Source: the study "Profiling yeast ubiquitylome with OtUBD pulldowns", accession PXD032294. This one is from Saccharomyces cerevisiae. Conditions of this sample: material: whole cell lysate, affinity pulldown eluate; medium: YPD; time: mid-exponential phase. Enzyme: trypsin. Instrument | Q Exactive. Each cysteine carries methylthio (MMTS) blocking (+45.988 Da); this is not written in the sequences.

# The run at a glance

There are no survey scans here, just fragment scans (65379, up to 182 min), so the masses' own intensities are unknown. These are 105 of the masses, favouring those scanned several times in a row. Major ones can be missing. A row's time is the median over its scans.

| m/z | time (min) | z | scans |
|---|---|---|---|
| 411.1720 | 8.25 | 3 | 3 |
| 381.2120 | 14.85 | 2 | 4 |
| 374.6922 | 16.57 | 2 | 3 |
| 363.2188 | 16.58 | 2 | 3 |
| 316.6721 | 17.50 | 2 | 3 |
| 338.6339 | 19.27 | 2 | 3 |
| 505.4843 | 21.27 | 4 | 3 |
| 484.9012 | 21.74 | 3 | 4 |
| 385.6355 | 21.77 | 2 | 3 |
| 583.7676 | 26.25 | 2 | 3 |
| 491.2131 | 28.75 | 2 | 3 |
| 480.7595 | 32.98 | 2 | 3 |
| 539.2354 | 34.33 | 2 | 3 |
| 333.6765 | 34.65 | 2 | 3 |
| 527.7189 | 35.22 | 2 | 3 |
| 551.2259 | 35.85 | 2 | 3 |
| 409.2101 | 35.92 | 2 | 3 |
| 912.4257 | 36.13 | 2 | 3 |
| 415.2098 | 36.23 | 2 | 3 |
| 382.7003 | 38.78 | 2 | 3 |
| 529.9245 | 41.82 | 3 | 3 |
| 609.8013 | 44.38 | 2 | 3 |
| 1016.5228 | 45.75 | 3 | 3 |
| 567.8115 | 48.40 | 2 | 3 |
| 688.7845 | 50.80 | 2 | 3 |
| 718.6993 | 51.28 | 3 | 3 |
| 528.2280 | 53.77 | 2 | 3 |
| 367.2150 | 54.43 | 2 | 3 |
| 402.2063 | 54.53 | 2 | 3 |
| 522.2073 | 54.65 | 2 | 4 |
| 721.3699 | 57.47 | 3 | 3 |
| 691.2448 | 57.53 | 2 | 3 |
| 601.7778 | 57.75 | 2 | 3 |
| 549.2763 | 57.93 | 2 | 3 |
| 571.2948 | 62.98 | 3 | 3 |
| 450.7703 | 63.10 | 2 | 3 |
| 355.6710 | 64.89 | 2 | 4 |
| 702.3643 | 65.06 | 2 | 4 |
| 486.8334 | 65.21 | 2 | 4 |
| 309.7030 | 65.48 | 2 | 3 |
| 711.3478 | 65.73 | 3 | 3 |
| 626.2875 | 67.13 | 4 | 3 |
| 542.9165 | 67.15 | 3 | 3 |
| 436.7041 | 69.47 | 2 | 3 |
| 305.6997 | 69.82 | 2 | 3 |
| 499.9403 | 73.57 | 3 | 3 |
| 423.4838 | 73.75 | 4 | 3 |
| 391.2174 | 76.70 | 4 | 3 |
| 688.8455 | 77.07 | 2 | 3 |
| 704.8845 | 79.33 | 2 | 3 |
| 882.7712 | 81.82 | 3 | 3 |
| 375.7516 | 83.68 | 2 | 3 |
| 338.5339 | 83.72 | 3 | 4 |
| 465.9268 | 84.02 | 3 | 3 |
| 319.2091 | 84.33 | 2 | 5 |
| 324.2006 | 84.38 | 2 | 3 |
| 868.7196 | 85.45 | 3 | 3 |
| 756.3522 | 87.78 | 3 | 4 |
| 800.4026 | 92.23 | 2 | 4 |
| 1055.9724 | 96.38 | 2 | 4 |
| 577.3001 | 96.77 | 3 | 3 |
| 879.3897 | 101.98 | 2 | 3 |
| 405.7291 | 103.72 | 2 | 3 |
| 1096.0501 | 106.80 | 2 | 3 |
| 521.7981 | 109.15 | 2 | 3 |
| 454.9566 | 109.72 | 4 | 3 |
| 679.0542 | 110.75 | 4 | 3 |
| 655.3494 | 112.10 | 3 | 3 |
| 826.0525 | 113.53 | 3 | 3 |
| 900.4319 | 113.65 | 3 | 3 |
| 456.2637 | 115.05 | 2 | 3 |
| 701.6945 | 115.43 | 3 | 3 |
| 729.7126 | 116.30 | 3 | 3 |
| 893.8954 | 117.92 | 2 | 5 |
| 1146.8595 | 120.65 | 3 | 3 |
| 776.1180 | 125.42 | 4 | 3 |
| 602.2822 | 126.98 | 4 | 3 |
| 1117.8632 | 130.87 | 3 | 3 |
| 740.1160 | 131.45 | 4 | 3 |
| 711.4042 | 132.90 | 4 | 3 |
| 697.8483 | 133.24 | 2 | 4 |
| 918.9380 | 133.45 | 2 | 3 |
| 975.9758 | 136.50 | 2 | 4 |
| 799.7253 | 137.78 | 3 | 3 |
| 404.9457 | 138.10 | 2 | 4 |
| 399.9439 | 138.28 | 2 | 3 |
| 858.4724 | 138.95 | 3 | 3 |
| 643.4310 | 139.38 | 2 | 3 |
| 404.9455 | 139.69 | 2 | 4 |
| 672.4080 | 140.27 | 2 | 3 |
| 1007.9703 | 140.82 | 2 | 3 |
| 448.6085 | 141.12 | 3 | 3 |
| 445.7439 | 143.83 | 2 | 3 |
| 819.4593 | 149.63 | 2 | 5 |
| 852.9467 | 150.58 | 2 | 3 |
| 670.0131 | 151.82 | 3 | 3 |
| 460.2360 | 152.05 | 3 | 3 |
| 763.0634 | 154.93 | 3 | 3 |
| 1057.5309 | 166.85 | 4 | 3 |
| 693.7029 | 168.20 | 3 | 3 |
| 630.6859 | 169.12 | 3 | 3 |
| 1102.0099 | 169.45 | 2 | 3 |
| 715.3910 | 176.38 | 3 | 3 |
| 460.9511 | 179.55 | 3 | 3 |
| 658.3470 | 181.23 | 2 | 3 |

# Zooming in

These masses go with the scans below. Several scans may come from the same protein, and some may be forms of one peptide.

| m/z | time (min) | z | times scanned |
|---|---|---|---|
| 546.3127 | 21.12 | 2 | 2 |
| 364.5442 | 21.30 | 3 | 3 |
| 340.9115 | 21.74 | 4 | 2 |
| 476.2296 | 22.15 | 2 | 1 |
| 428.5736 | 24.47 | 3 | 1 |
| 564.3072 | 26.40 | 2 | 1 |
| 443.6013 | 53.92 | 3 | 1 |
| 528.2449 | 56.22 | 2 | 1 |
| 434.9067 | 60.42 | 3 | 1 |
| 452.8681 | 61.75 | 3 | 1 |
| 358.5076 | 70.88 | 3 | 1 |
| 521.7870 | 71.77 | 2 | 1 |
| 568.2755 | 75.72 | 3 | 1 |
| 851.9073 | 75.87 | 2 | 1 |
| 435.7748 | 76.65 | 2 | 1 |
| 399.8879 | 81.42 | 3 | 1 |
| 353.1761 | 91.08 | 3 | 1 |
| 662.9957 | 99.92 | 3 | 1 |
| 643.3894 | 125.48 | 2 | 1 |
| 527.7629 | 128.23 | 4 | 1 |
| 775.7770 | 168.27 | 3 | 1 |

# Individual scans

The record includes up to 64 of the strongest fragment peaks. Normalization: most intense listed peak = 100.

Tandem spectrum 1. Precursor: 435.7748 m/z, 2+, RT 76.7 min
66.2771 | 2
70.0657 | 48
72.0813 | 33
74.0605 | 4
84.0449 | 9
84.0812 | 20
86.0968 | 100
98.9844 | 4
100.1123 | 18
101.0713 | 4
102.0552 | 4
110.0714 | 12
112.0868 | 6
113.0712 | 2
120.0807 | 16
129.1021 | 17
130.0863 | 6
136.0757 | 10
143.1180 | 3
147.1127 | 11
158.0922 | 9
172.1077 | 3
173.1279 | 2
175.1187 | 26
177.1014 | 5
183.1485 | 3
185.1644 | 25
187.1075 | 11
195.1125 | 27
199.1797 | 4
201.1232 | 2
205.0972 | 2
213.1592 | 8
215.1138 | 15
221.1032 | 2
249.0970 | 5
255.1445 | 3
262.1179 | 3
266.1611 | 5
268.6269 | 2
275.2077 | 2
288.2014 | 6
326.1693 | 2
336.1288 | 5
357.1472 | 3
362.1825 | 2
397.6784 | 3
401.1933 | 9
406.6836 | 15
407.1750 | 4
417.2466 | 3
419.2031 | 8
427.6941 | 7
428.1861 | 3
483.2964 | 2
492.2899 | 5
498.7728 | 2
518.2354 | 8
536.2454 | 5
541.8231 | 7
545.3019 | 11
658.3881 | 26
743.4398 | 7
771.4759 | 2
Assignments: 72.08: Imm-V, 84.04: Imm-E-H2O, 86.10: Imm-L/I, 101.07: Imm-Q, 102.06: Imm-E, 112.09: Imm-R-NH3, 158.09: y1-NH3, 175.12: y1, 185.16: a2, 213.16: b2, 288.20: y2, 417.25: y3, 545.30: y4, 658.39: y5, 771.48: y6
Leading candidate: VIIQELR 99%

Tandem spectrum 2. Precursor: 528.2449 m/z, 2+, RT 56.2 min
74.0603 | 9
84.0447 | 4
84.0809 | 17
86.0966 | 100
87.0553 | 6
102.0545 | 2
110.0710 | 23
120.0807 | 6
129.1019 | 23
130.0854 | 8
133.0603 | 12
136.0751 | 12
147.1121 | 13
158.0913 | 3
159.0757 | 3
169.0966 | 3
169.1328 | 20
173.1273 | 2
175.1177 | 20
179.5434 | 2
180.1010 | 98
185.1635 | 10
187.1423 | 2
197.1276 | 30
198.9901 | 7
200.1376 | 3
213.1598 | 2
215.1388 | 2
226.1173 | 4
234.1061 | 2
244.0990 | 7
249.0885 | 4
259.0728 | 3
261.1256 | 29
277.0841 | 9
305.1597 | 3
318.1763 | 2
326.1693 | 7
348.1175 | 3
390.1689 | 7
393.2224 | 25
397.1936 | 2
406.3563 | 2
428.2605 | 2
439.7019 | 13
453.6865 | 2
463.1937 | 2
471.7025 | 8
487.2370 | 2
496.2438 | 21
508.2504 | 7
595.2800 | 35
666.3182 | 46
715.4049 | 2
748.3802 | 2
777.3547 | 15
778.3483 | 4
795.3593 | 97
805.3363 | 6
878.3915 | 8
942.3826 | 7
Assignments: 84.04: Imm-E-H2O, 86.10: Imm-L/I, 102.05: Imm-E, 120.08: Imm-F, 158.09: y1-NH3, 159.08: int(AS), 175.12: y1, 197.13: b2-CH4SO, 249.09: int(M(ox)E-CO), 259.07: int(M(ox)E-H2O), 261.13: b2, 277.08: int(M(ox)E), 305.16: y2-NH3, 326.17: b3-CH4SO, 390.17: b3, 393.22: y3, 439.70: y8-CH4SO^2, 463.19: y8-NH3^2, 471.70: y8^2, 496.24: precursor-CH4SO^2, 508.25: y4, 595.28: y5, 666.32: y6, 777.35: y7-H2O, 795.36: y7, 878.39: y8-CH4SO, 942.38: y8
Leading candidate: LM(ox)EASDAFR 99%

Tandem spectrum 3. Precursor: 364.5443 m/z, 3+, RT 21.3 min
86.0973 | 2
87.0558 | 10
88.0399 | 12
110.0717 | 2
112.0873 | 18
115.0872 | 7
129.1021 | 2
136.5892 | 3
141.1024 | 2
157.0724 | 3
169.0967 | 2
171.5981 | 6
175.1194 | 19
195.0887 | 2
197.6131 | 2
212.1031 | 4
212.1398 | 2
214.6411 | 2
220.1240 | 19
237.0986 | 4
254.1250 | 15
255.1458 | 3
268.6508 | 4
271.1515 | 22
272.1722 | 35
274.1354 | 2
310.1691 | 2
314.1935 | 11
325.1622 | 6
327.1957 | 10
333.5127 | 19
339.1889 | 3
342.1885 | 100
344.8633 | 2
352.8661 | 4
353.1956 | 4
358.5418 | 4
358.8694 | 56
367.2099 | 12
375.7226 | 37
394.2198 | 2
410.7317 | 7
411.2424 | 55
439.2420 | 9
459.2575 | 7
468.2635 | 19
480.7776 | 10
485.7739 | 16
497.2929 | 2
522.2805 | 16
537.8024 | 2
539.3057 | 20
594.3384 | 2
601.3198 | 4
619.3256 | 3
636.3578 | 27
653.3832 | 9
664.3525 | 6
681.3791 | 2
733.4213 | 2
Assignments: 87.06: a1, 112.09: Imm-R-NH3, 136.59: y2^2, 141.10: int(AP-CO), 169.10: int(AP), 171.60: b3^2, 175.12: y1, 214.64: y3^2, 220.12: b4^2, 254.13: b2-NH3, 255.15: y2-NH3, 268.65: b5^2, 271.15: b2, 272.17: y2, 314.19: a3, 325.16: b3-NH3, 327.20: y5^2, 342.19: b3, 358.54: precursor-H2O^3, 358.87: precursor-NH3^3, 367.21: y6-NH3^2, 375.72: y6^2, 410.73: b7^2, 411.24: y7^2, 439.24: b4, 459.26: b8^2, 480.78: y8-NH3^2, 539.31: y4-NH3, 636.36: y5-NH3, 653.38: y5, 664.35: b6
Leading candidate: NRAPPQRPR 99%

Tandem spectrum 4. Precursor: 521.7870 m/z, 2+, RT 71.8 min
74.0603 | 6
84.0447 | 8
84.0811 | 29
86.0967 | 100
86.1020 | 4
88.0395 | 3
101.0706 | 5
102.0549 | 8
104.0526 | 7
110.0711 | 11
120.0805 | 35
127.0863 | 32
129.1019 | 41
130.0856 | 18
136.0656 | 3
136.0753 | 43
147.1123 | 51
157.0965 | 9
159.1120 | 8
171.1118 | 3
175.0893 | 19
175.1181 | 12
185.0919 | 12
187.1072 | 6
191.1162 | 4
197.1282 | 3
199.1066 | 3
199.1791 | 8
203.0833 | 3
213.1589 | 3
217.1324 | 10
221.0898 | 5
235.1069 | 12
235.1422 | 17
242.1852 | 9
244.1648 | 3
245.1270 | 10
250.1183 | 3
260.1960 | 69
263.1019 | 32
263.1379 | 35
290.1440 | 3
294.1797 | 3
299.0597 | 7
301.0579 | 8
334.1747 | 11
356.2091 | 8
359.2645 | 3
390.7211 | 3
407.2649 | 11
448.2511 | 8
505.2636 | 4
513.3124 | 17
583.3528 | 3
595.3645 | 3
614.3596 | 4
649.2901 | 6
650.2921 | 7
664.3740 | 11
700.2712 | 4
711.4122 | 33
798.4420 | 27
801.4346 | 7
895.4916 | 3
Assignments: 74.06: Imm-T, 84.04: Imm-Q-NH3, 86.10: Imm-L/I, 101.07: Imm-Q, 120.08: Imm-F, 175.12: y1, 217.13: a2, 245.13: b2, 356.21: y6^2, 390.72: y7-H2O^2, 448.25: y8^2, 513.31: y4, 614.36: y5, 711.41: y6, 798.44: y7, 895.49: y8
Leading candidate: FPSPTPIQR 99%

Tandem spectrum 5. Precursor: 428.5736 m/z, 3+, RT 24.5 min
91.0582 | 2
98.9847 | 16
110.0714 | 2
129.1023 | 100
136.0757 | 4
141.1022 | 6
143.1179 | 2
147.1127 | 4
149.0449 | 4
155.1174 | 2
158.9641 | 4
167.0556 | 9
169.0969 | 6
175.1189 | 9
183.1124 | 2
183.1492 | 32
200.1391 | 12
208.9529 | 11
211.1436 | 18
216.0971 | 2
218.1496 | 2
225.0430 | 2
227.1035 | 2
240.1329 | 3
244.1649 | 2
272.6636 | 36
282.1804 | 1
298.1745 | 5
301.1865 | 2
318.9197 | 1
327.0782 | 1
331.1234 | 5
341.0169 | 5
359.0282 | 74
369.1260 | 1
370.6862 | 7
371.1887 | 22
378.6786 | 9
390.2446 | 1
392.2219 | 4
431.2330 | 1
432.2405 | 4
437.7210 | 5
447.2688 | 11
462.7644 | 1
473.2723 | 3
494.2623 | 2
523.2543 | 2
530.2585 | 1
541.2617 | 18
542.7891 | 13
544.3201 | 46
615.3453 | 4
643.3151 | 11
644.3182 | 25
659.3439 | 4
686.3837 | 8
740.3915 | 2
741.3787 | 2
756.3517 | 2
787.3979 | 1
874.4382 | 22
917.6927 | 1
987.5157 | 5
Assignments: 175.12: y1, 183.11: b2-NH3, 200.14: b2, 272.66: y5^2, 298.17: int(PLS), 331.12: int(SQD), 390.24: y3, 437.72: y8^2, 447.27: y4, 494.26: y9^2, 541.26: int(PLSQD), 542.79: y10^2, 544.32: y5, 659.34: y6, 740.39: b7, 787.40: y7, 874.44: y8, 987.52: y9
Leading candidate: AKPLSQDPGSKR 99%

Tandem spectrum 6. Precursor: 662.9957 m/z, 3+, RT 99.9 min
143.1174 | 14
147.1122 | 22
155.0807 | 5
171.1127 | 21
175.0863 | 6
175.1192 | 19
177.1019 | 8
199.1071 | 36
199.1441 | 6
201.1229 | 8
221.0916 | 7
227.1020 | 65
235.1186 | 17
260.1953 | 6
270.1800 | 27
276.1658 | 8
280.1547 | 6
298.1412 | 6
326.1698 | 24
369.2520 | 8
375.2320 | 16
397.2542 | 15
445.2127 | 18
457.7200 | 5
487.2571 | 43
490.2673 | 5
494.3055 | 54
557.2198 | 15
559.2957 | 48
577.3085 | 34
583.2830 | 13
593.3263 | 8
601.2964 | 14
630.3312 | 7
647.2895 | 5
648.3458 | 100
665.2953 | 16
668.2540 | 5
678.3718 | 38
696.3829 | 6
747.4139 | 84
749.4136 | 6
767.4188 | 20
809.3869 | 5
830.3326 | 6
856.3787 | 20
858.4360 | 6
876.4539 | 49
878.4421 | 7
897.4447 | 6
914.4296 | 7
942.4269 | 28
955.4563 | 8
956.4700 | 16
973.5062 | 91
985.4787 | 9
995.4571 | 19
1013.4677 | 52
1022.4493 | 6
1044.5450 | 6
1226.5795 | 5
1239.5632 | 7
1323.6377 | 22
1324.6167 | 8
Assignments: none made
Leading candidate: not identified

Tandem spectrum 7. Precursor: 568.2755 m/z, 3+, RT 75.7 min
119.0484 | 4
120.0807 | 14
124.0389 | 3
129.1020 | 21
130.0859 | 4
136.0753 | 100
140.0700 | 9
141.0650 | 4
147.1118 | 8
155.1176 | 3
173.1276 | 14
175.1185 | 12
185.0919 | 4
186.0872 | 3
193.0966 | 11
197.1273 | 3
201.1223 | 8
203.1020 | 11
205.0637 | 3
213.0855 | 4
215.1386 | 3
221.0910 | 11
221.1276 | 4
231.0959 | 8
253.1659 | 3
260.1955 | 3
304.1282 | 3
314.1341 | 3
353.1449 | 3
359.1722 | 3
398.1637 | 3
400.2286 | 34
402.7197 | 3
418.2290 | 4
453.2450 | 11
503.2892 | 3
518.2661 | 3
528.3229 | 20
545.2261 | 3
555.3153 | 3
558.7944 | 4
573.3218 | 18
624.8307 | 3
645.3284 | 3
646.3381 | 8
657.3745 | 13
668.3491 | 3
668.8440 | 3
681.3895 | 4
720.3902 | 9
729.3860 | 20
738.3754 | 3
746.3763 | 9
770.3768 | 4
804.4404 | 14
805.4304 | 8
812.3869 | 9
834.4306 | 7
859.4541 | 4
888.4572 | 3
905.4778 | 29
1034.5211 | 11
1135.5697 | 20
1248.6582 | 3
Assignments: 120.08: Imm-F, 136.08: Imm-Y, 173.13: int(SI-CO), 175.12: y1, 193.10: a2, 197.13: int(IT-H2O), 201.12: int(SI), 203.10: int(TE-CO), 205.06: int(GM(ox)), 213.09: int(TE-H2O), 215.14: int(IT), 221.09: b2, 231.10: int(TE), 304.13: b3-CH4SO, 400.23: y3, 402.72: y6^2, 453.25: y7^2, 528.32: y4, 624.83: y10^2, 657.37: y5, 668.35: y11^2, 738.38: y13-CH4SO^2, 770.38: y13^2, 804.44: y6, 888.46: y7-NH3, 905.48: y7, 1034.52: y8, 1135.57: y9, 1248.66: y10
Leading candidate: YGM(ox)SITETFEKPQR 99%

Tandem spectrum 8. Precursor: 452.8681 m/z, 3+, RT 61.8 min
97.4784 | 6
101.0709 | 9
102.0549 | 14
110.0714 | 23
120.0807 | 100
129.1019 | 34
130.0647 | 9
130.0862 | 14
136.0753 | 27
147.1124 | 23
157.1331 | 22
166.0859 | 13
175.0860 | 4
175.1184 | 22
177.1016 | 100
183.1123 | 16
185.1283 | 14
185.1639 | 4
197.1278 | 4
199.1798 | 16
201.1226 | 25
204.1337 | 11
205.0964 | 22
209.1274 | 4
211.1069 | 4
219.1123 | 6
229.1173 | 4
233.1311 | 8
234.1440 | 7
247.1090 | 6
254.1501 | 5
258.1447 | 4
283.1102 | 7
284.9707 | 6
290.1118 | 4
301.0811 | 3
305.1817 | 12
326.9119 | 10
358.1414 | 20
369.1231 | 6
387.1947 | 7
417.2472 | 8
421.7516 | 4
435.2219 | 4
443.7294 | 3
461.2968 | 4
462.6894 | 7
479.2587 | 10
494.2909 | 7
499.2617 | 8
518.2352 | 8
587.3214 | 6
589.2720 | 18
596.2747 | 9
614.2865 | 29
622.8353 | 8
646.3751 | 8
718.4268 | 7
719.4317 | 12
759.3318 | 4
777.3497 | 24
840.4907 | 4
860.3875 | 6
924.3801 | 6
Assignments: 102.05: Imm-E, 110.07: Imm-H, 120.08: Imm-F, 129.10: y1-H2O, 130.09: y1-NH3, 136.08: Imm-Y, 147.11: y1, 177.10: a2, 201.12: int(EV-CO), 204.13: y2, 205.10: b2, 211.11: int(EV-H2O), 229.12: int(EV), 247.11: int(VM(ox)), 305.18: y3, 499.26: y5, 596.27: y6-H2O, 614.29: y6, 759.33: y7-H2O, 777.35: y7, 860.39: y8-CH4SO, 924.38: y8
Leading candidate: GFEVM(ox)YN(deam)GHTGK 99%

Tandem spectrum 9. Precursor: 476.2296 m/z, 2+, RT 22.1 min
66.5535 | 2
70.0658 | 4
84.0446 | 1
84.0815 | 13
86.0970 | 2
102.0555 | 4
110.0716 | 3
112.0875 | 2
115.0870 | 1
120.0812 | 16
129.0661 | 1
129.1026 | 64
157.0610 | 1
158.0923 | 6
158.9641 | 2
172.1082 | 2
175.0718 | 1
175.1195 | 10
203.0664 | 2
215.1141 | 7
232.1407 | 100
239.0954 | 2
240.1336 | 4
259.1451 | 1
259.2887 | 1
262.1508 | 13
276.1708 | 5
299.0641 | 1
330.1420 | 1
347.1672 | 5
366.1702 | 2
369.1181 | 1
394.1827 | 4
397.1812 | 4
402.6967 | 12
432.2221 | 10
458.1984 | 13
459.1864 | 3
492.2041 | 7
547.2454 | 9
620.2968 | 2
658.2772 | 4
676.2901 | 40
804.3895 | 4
Assignments: 84.04: Imm-E-H2O, 84.08: Imm-K-NH3, 102.06: Imm-E, 112.09: Imm-R-NH3, 120.08: Imm-F, 158.09: y1-NH3, 175.12: y1, 259.15: b2-NH3, 276.17: b2, 394.18: y6-NH3^2, 402.70: y6^2, 432.22: y3, 547.25: y4, 658.28: y5-H2O, 676.29: y5, 804.39: y6
Leading candidate: FKEDQER 99%

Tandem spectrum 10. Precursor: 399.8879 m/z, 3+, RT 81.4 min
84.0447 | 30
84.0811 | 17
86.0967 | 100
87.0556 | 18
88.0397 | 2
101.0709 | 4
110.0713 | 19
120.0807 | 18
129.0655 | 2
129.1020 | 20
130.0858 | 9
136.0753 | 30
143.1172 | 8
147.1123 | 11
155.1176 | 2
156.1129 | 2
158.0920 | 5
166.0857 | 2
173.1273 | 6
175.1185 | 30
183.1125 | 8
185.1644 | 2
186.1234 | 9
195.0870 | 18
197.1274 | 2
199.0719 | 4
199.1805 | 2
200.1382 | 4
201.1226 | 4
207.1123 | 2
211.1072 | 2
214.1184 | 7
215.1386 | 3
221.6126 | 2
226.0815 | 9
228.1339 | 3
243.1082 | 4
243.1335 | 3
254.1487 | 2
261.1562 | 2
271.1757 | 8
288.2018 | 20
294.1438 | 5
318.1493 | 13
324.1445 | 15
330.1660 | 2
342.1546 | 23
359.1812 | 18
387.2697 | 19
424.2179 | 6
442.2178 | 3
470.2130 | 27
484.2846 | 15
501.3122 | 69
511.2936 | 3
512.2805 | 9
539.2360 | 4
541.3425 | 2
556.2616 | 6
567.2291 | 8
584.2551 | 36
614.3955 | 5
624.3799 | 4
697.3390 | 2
Assignments: 84.04: Imm-Q-NH3, 86.10: Imm-L/I, 87.06: Imm-N, 101.07: Imm-Q, 110.07: Imm-H, 120.08: Imm-F, 158.09: y1-NH3, 175.12: y1, 186.12: int(NV-CO), 195.09: b2, 200.14: int(NI-CO), 214.12: int(NV), 228.13: int(NI), 243.11: int(QN), 271.18: y2-NH3, 288.20: y2, 324.14: b3-H2O, 342.15: b3, 387.27: y3, 442.22: a4, 470.21: b4, 484.28: y4-NH3, 501.31: y4, 556.26: a5, 567.23: b5-NH3, 584.26: b5, 614.40: y5, 697.34: b6
Leading candidate: HGFQNINVLR 99%

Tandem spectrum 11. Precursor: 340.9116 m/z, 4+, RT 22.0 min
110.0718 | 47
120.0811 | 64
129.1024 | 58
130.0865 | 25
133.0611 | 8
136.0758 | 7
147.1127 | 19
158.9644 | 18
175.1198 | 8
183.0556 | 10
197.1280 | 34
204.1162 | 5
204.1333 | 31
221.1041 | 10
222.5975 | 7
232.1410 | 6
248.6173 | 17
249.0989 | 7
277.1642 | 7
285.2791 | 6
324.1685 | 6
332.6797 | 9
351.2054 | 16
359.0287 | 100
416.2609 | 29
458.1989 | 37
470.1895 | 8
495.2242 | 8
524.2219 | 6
Assignments: 110.07: Imm-H, 120.08: Imm-F, 129.10: y1-H2O, 130.09: y1-NH3, 147.11: y1, 204.13: y2, 351.21: y3, 470.19: b4-NH3, 495.22: y8^2, 524.22: int(DRDH)
Leading candidate: KDQDDRDHFGK 90%

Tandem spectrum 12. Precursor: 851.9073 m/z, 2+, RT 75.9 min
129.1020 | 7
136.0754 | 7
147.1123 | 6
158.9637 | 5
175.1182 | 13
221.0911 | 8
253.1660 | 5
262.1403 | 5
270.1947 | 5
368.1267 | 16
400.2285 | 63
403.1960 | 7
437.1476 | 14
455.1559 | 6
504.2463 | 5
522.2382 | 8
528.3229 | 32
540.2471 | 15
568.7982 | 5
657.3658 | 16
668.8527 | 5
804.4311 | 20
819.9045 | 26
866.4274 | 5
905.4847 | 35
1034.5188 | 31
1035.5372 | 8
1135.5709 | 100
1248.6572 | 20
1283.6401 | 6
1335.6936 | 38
The same neutral mass as scan 7, at another charge and at about the same time. Recurring here: that scan's y3, y4, y5, y6, y7, y8, y9 and y10.
Assignments: 136.08: Imm-Y, 175.12: y1, 221.09: b2, 368.13: b3, 400.23: y3, 437.15: b4-H2O, 455.16: b4, 504.25: b5-CH4SO, 528.32: y4, 657.37: y5, 804.43: y6, 819.90: precursor-CH4SO^2, 905.48: y7, 1034.52: y8, 1135.57: y9, 1248.66: y10, 1335.69: y11
Leading candidate: YGM(ox)SITETFEKPQR 99%

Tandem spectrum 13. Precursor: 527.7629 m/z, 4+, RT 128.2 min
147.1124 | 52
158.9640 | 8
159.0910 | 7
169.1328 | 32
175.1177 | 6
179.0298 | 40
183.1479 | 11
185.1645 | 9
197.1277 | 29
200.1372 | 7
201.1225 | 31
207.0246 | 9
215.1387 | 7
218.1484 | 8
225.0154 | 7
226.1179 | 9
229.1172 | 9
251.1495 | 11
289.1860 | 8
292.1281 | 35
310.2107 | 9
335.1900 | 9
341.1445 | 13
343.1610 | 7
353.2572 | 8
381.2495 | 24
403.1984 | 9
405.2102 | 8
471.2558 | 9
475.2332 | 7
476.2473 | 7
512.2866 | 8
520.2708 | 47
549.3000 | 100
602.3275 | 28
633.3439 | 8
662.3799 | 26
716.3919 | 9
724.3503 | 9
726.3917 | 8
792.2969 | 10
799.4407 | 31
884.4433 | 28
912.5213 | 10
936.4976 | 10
Assignments: 147.11: y1, 179.03: a2, 200.14: y2-H2O, 201.12: y2-NH3, 207.02: b2, 218.15: y2, 229.12: int(ID), 251.15: int(IH), 289.19: y3, 292.13: int(YQ), 403.20: int(PYAA), 405.21: int(IYQ), 471.26: int(DNKI), 512.29: y9-NH3^2, 549.30: y5, 602.33: y10^2, 662.38: y6, 792.30: b7, 799.44: y7, 912.52: y8
Leading candidate: GCDNKIDIYQIHIPYAAK 99%

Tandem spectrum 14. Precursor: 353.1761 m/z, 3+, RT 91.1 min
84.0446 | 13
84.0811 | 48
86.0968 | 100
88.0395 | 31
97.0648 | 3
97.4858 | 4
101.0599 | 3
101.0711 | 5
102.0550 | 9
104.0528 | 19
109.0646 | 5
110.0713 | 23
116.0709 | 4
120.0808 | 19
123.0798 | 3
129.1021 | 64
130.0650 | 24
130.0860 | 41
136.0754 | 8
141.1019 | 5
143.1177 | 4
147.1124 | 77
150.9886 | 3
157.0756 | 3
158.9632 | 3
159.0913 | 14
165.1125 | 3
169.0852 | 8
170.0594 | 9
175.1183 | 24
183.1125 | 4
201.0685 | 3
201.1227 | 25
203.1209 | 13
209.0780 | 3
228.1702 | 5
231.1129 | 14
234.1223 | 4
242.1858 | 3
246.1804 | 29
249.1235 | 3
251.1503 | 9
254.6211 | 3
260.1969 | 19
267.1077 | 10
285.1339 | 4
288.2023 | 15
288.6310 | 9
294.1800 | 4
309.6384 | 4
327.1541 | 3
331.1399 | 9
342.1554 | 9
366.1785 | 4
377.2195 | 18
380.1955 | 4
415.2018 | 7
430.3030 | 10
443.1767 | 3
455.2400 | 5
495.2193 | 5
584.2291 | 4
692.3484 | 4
Assignments: 84.04: Imm-E-H2O, 84.08: Imm-K-NH3, 86.10: Imm-L/I, 88.04: a1, 102.06: Imm-E, 104.05: Imm-M, 110.07: Imm-H, 129.10: y1-H2O, 130.09: y1-NH3, 147.11: y1, 159.09: Imm-W, 201.12: a2, 228.17: y2-H2O, 246.18: y2, 251.15: int(LH), 267.11: int(HE), 366.18: b3, 377.22: y3, 415.20: y6^2, 495.22: b4, 584.23: int(HEWM), 692.35: y5
Leading candidate: DLHEWMVK 99%

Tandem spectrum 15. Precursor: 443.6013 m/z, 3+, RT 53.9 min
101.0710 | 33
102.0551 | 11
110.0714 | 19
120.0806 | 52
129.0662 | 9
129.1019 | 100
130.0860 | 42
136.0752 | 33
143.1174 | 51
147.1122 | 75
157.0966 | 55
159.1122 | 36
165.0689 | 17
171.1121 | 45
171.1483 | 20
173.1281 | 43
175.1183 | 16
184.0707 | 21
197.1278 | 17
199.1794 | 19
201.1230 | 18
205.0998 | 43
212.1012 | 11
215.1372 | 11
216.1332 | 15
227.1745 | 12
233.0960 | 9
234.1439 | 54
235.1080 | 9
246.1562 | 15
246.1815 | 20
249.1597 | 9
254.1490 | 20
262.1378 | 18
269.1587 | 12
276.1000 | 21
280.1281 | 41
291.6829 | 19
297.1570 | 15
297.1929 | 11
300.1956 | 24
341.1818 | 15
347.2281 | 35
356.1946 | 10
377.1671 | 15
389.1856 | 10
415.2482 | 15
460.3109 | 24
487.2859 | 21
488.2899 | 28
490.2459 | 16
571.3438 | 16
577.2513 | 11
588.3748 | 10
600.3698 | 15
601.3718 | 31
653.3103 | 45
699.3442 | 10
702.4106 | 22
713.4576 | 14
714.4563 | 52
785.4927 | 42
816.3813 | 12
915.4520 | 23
Assignments: 101.07: Imm-Q, 102.06: Imm-E, 129.10: b2^2, 130.09: y1-NH3, 147.11: y1, 216.13: y2-H2O, 234.14: y2, 347.23: y3, 356.19: int(INQ), 460.31: y4, 571.34: y5-NH3, 588.37: y5, 702.41: y6
Leading candidate: KKQEINQLLSK 99%

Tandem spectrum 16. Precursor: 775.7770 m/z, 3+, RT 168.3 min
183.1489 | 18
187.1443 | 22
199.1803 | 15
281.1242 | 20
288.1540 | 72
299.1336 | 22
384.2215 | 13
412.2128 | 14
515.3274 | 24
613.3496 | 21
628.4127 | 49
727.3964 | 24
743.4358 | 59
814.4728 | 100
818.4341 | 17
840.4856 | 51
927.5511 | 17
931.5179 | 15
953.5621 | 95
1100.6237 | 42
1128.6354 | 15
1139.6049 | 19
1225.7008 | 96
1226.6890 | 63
Assignments: 281.12: int(PSN-H2O), 299.13: int(PSN), 515.33: y4, 613.35: y11^2, 628.41: y5, 727.40: b6, 743.44: y6, 814.47: y7, 840.49: b7, 927.55: y8, 953.56: b8, 1100.62: b9, 1128.64: y10, 1225.70: y11
Leading candidate: KQELLDLIFPSNLADILVQR 99%

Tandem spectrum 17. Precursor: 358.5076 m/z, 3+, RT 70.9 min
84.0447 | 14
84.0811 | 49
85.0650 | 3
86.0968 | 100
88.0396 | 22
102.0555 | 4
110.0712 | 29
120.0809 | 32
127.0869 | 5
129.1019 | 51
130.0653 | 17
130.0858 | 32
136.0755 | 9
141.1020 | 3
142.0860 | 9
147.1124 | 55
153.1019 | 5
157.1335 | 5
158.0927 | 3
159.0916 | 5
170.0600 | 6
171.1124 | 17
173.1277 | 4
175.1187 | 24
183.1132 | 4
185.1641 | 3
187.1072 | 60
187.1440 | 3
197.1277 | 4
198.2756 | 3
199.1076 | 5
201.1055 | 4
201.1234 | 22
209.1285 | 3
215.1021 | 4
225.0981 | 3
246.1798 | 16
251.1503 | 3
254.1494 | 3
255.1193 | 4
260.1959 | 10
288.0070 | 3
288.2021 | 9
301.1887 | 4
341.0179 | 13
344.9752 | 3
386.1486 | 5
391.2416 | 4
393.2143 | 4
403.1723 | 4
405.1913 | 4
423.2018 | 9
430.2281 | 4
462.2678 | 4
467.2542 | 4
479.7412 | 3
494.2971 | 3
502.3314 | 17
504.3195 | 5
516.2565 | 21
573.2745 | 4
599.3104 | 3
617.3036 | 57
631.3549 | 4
Relative to scan 14, this peptide measures about 15.99 Da heavier. Shared peaks include that scan's y1 and y2. Moved by the same mass, divided by the ion's charge: that scan's y3 to 393.21, y6^2 to 423.20.
Assignments: 84.04: Imm-E-H2O, 84.08: Imm-K-NH3, 86.10: Imm-L/I, 88.04: a1, 102.06: Imm-E, 110.07: Imm-H, 129.10: y1-H2O, 130.09: y1-NH3, 147.11: y1, 159.09: Imm-W, 201.12: a2, 246.18: y2, 393.21: y3, 423.20: y6^2, 479.74: y7^2
Leading candidate: DLHEWM(ox)VK 99%

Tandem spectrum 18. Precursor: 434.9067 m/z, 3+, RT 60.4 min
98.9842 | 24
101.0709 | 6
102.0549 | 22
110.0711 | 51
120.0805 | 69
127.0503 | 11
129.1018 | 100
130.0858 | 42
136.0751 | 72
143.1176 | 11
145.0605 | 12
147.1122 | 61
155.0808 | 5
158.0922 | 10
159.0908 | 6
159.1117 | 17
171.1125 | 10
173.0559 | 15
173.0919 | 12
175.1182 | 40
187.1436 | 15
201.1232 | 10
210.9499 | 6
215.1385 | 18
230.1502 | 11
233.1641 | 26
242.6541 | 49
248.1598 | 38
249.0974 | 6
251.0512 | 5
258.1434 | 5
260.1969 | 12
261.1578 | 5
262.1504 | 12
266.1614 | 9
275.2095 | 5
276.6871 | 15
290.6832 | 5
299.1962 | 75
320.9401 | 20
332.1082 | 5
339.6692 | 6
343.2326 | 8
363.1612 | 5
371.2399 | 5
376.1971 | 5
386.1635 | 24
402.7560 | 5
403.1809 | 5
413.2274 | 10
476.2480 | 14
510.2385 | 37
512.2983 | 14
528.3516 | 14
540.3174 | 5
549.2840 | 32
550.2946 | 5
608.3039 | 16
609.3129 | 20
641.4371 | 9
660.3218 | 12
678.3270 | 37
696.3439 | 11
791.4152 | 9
Assignments: 102.05: Imm-E, 110.07: Imm-H, 120.08: Imm-F, 129.10: y1-H2O, 130.09: y1-NH3, 147.11: y1, 230.15: y2-H2O, 248.16: y2, 266.16: b2, 332.11: int(EDS), 339.67: y6^2, 403.18: int(DSVT), 413.23: b3, 512.30: b4, 549.28: y5, 660.32: y6-H2O, 678.33: y6, 791.42: y7
Leading candidate: HKFVLEDSVTK 99%

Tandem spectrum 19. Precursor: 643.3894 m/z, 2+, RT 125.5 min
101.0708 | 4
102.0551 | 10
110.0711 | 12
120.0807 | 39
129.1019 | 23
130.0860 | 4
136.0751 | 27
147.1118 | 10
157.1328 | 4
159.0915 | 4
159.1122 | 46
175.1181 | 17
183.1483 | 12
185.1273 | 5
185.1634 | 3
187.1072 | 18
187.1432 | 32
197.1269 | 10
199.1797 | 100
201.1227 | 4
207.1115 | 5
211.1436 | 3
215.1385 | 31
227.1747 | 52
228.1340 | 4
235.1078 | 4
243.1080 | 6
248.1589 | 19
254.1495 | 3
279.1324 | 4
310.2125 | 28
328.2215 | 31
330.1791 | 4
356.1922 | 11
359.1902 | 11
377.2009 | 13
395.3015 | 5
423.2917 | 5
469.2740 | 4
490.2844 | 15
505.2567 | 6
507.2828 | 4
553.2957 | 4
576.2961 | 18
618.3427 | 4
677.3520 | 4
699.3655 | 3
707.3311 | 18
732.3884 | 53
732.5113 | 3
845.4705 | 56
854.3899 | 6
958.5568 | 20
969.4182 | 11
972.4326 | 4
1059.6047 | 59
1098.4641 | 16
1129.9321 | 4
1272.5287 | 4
Assignments: 101.07: Imm-Q, 102.06: Imm-E, 129.10: y1-H2O, 130.09: y1-NH3, 147.11: y1, 187.14: int(LT-CO), 197.13: int(LT-H2O), 199.18: a2, 215.14: int(LT), 227.17: b2, 228.13: int(IN), 243.11: int(NQ), 248.16: y2, 310.21: b3-H2O, 328.22: b3, 356.19: int(INQ), 359.19: y3-H2O, 377.20: y3, 423.29: b4-H2O, 469.27: int(LINQ), 490.28: y4, 618.34: y5, 732.39: y6, 845.47: y7, 958.56: y8, 1059.60: y9
Leading candidate: LLTLINQIETK 99%

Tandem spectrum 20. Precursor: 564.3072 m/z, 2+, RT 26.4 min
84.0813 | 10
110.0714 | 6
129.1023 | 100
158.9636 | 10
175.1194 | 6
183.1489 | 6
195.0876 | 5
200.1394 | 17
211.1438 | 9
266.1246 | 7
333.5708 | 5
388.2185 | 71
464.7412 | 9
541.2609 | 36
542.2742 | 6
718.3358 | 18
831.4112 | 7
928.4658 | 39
Against scan 5, this peptide measures about 156.10 Da lighter. Shared peaks include scan 5's b2. Moved by the same mass, divided by the ion's charge: scan 5's y5 to 388.22 (y4 here), y8 to 718.34 (y7 here), y9 to 831.41 (y8 here), y10^2 to 464.74 (y9^2 here).
Assignments: 84.08: Imm-K-NH3, 129.10: y1-H2O, 183.15: int(PL-CO), 200.14: b2, 211.14: int(PL), 388.22: y4, 464.74: y9^2, 541.26: int(PLSQD), 718.34: y7, 831.41: y8, 928.47: y9
Leading candidate: AKPLSQDPGSK 90%

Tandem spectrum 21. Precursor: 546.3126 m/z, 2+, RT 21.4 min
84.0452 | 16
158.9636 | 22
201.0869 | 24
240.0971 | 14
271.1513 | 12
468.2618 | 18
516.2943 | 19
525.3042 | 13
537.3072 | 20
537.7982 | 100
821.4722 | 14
Assignments: 84.05: Imm-Q-NH3, 271.15: b2, 537.31: precursor-H2O^2, 537.80: precursor-NH3^2, 821.47: y7
Leading candidate: NRAPPQRPR 60% or something else 40%

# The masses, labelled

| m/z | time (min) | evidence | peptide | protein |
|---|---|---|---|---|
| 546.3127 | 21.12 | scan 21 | NRAPPQRPR (uncertain) | RPS26A (or a close relative), if the peptide is right |
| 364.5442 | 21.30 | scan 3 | NRAPPQRPR | RPS26A (or a close relative) |
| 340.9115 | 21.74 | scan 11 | KDQDDRDHFGK | RPB2 |
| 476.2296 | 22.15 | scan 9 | FKEDQER | RRP7 |
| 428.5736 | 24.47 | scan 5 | AKPLSQDPGSKR | TRM8 |
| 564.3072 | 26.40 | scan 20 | AKPLSQDPGSK | TRM8 |
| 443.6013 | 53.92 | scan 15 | KKQEINQLLSK | RRP7 |
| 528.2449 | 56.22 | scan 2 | LM(ox)EASDAFR | RPB2 |
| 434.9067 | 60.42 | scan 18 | HKFVLEDSVTK | SQT1 |
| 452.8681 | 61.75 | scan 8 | GFEVM(ox)YN(deam)GHTGK | RPB2 |
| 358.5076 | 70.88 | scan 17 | DLHEWM(ox)VK | TRM8 |
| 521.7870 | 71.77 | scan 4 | FPSPTPIQR | PRP28 |
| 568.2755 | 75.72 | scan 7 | YGM(ox)SITETFEKPQR | RPB2 |
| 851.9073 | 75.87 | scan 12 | YGM(ox)SITETFEKPQR | RPB2 |
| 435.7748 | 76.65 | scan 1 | VIIQELR | PRP28 |
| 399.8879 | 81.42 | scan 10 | HGFQNINVLR | TRM8 |
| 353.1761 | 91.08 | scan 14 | DLHEWMVK | TRM8 |
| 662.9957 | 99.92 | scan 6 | no label | - |
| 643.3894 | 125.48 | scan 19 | LLTLINQIETK | OCA4 |
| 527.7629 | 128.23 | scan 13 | GCDNKIDIYQIHIPYAAK | RPB2 |
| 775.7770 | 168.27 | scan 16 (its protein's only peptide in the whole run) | KQELLDLIFPSNLADILVQR | TBF1 (rests on one peptide) |

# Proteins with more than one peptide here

- Scans 1 and 4: 2 peptides of Pre-mRNA-splicing ATP-dependent RNA helicase PRP28 (PRP28, P23394). These scans cover residues 187-202 of its 588 residues.
- Scans 2, 7, 8, 11, 12 and 13: 5 peptides of DNA-directed RNA polymerase II subunit RPB2 (RPB2, P08518). These scans cover residues 393-403, 866-879, 1068-1079, 1151-1159 and 1184-1201 of its 1224 residues.
- Scans 5, 10, 14, 17 and 20: 4 peptides of tRNA (guanine-N(7)-)-methyltransferase (TRM8, Q12009). These scans cover residues 3-14, 150-159 and 223-230 of its 286 residues.
- Scans 9 and 15: 2 peptides of Ribosomal RNA-processing protein 7 (RRP7, P25368). These scans cover residues 266-283 of its 297 residues.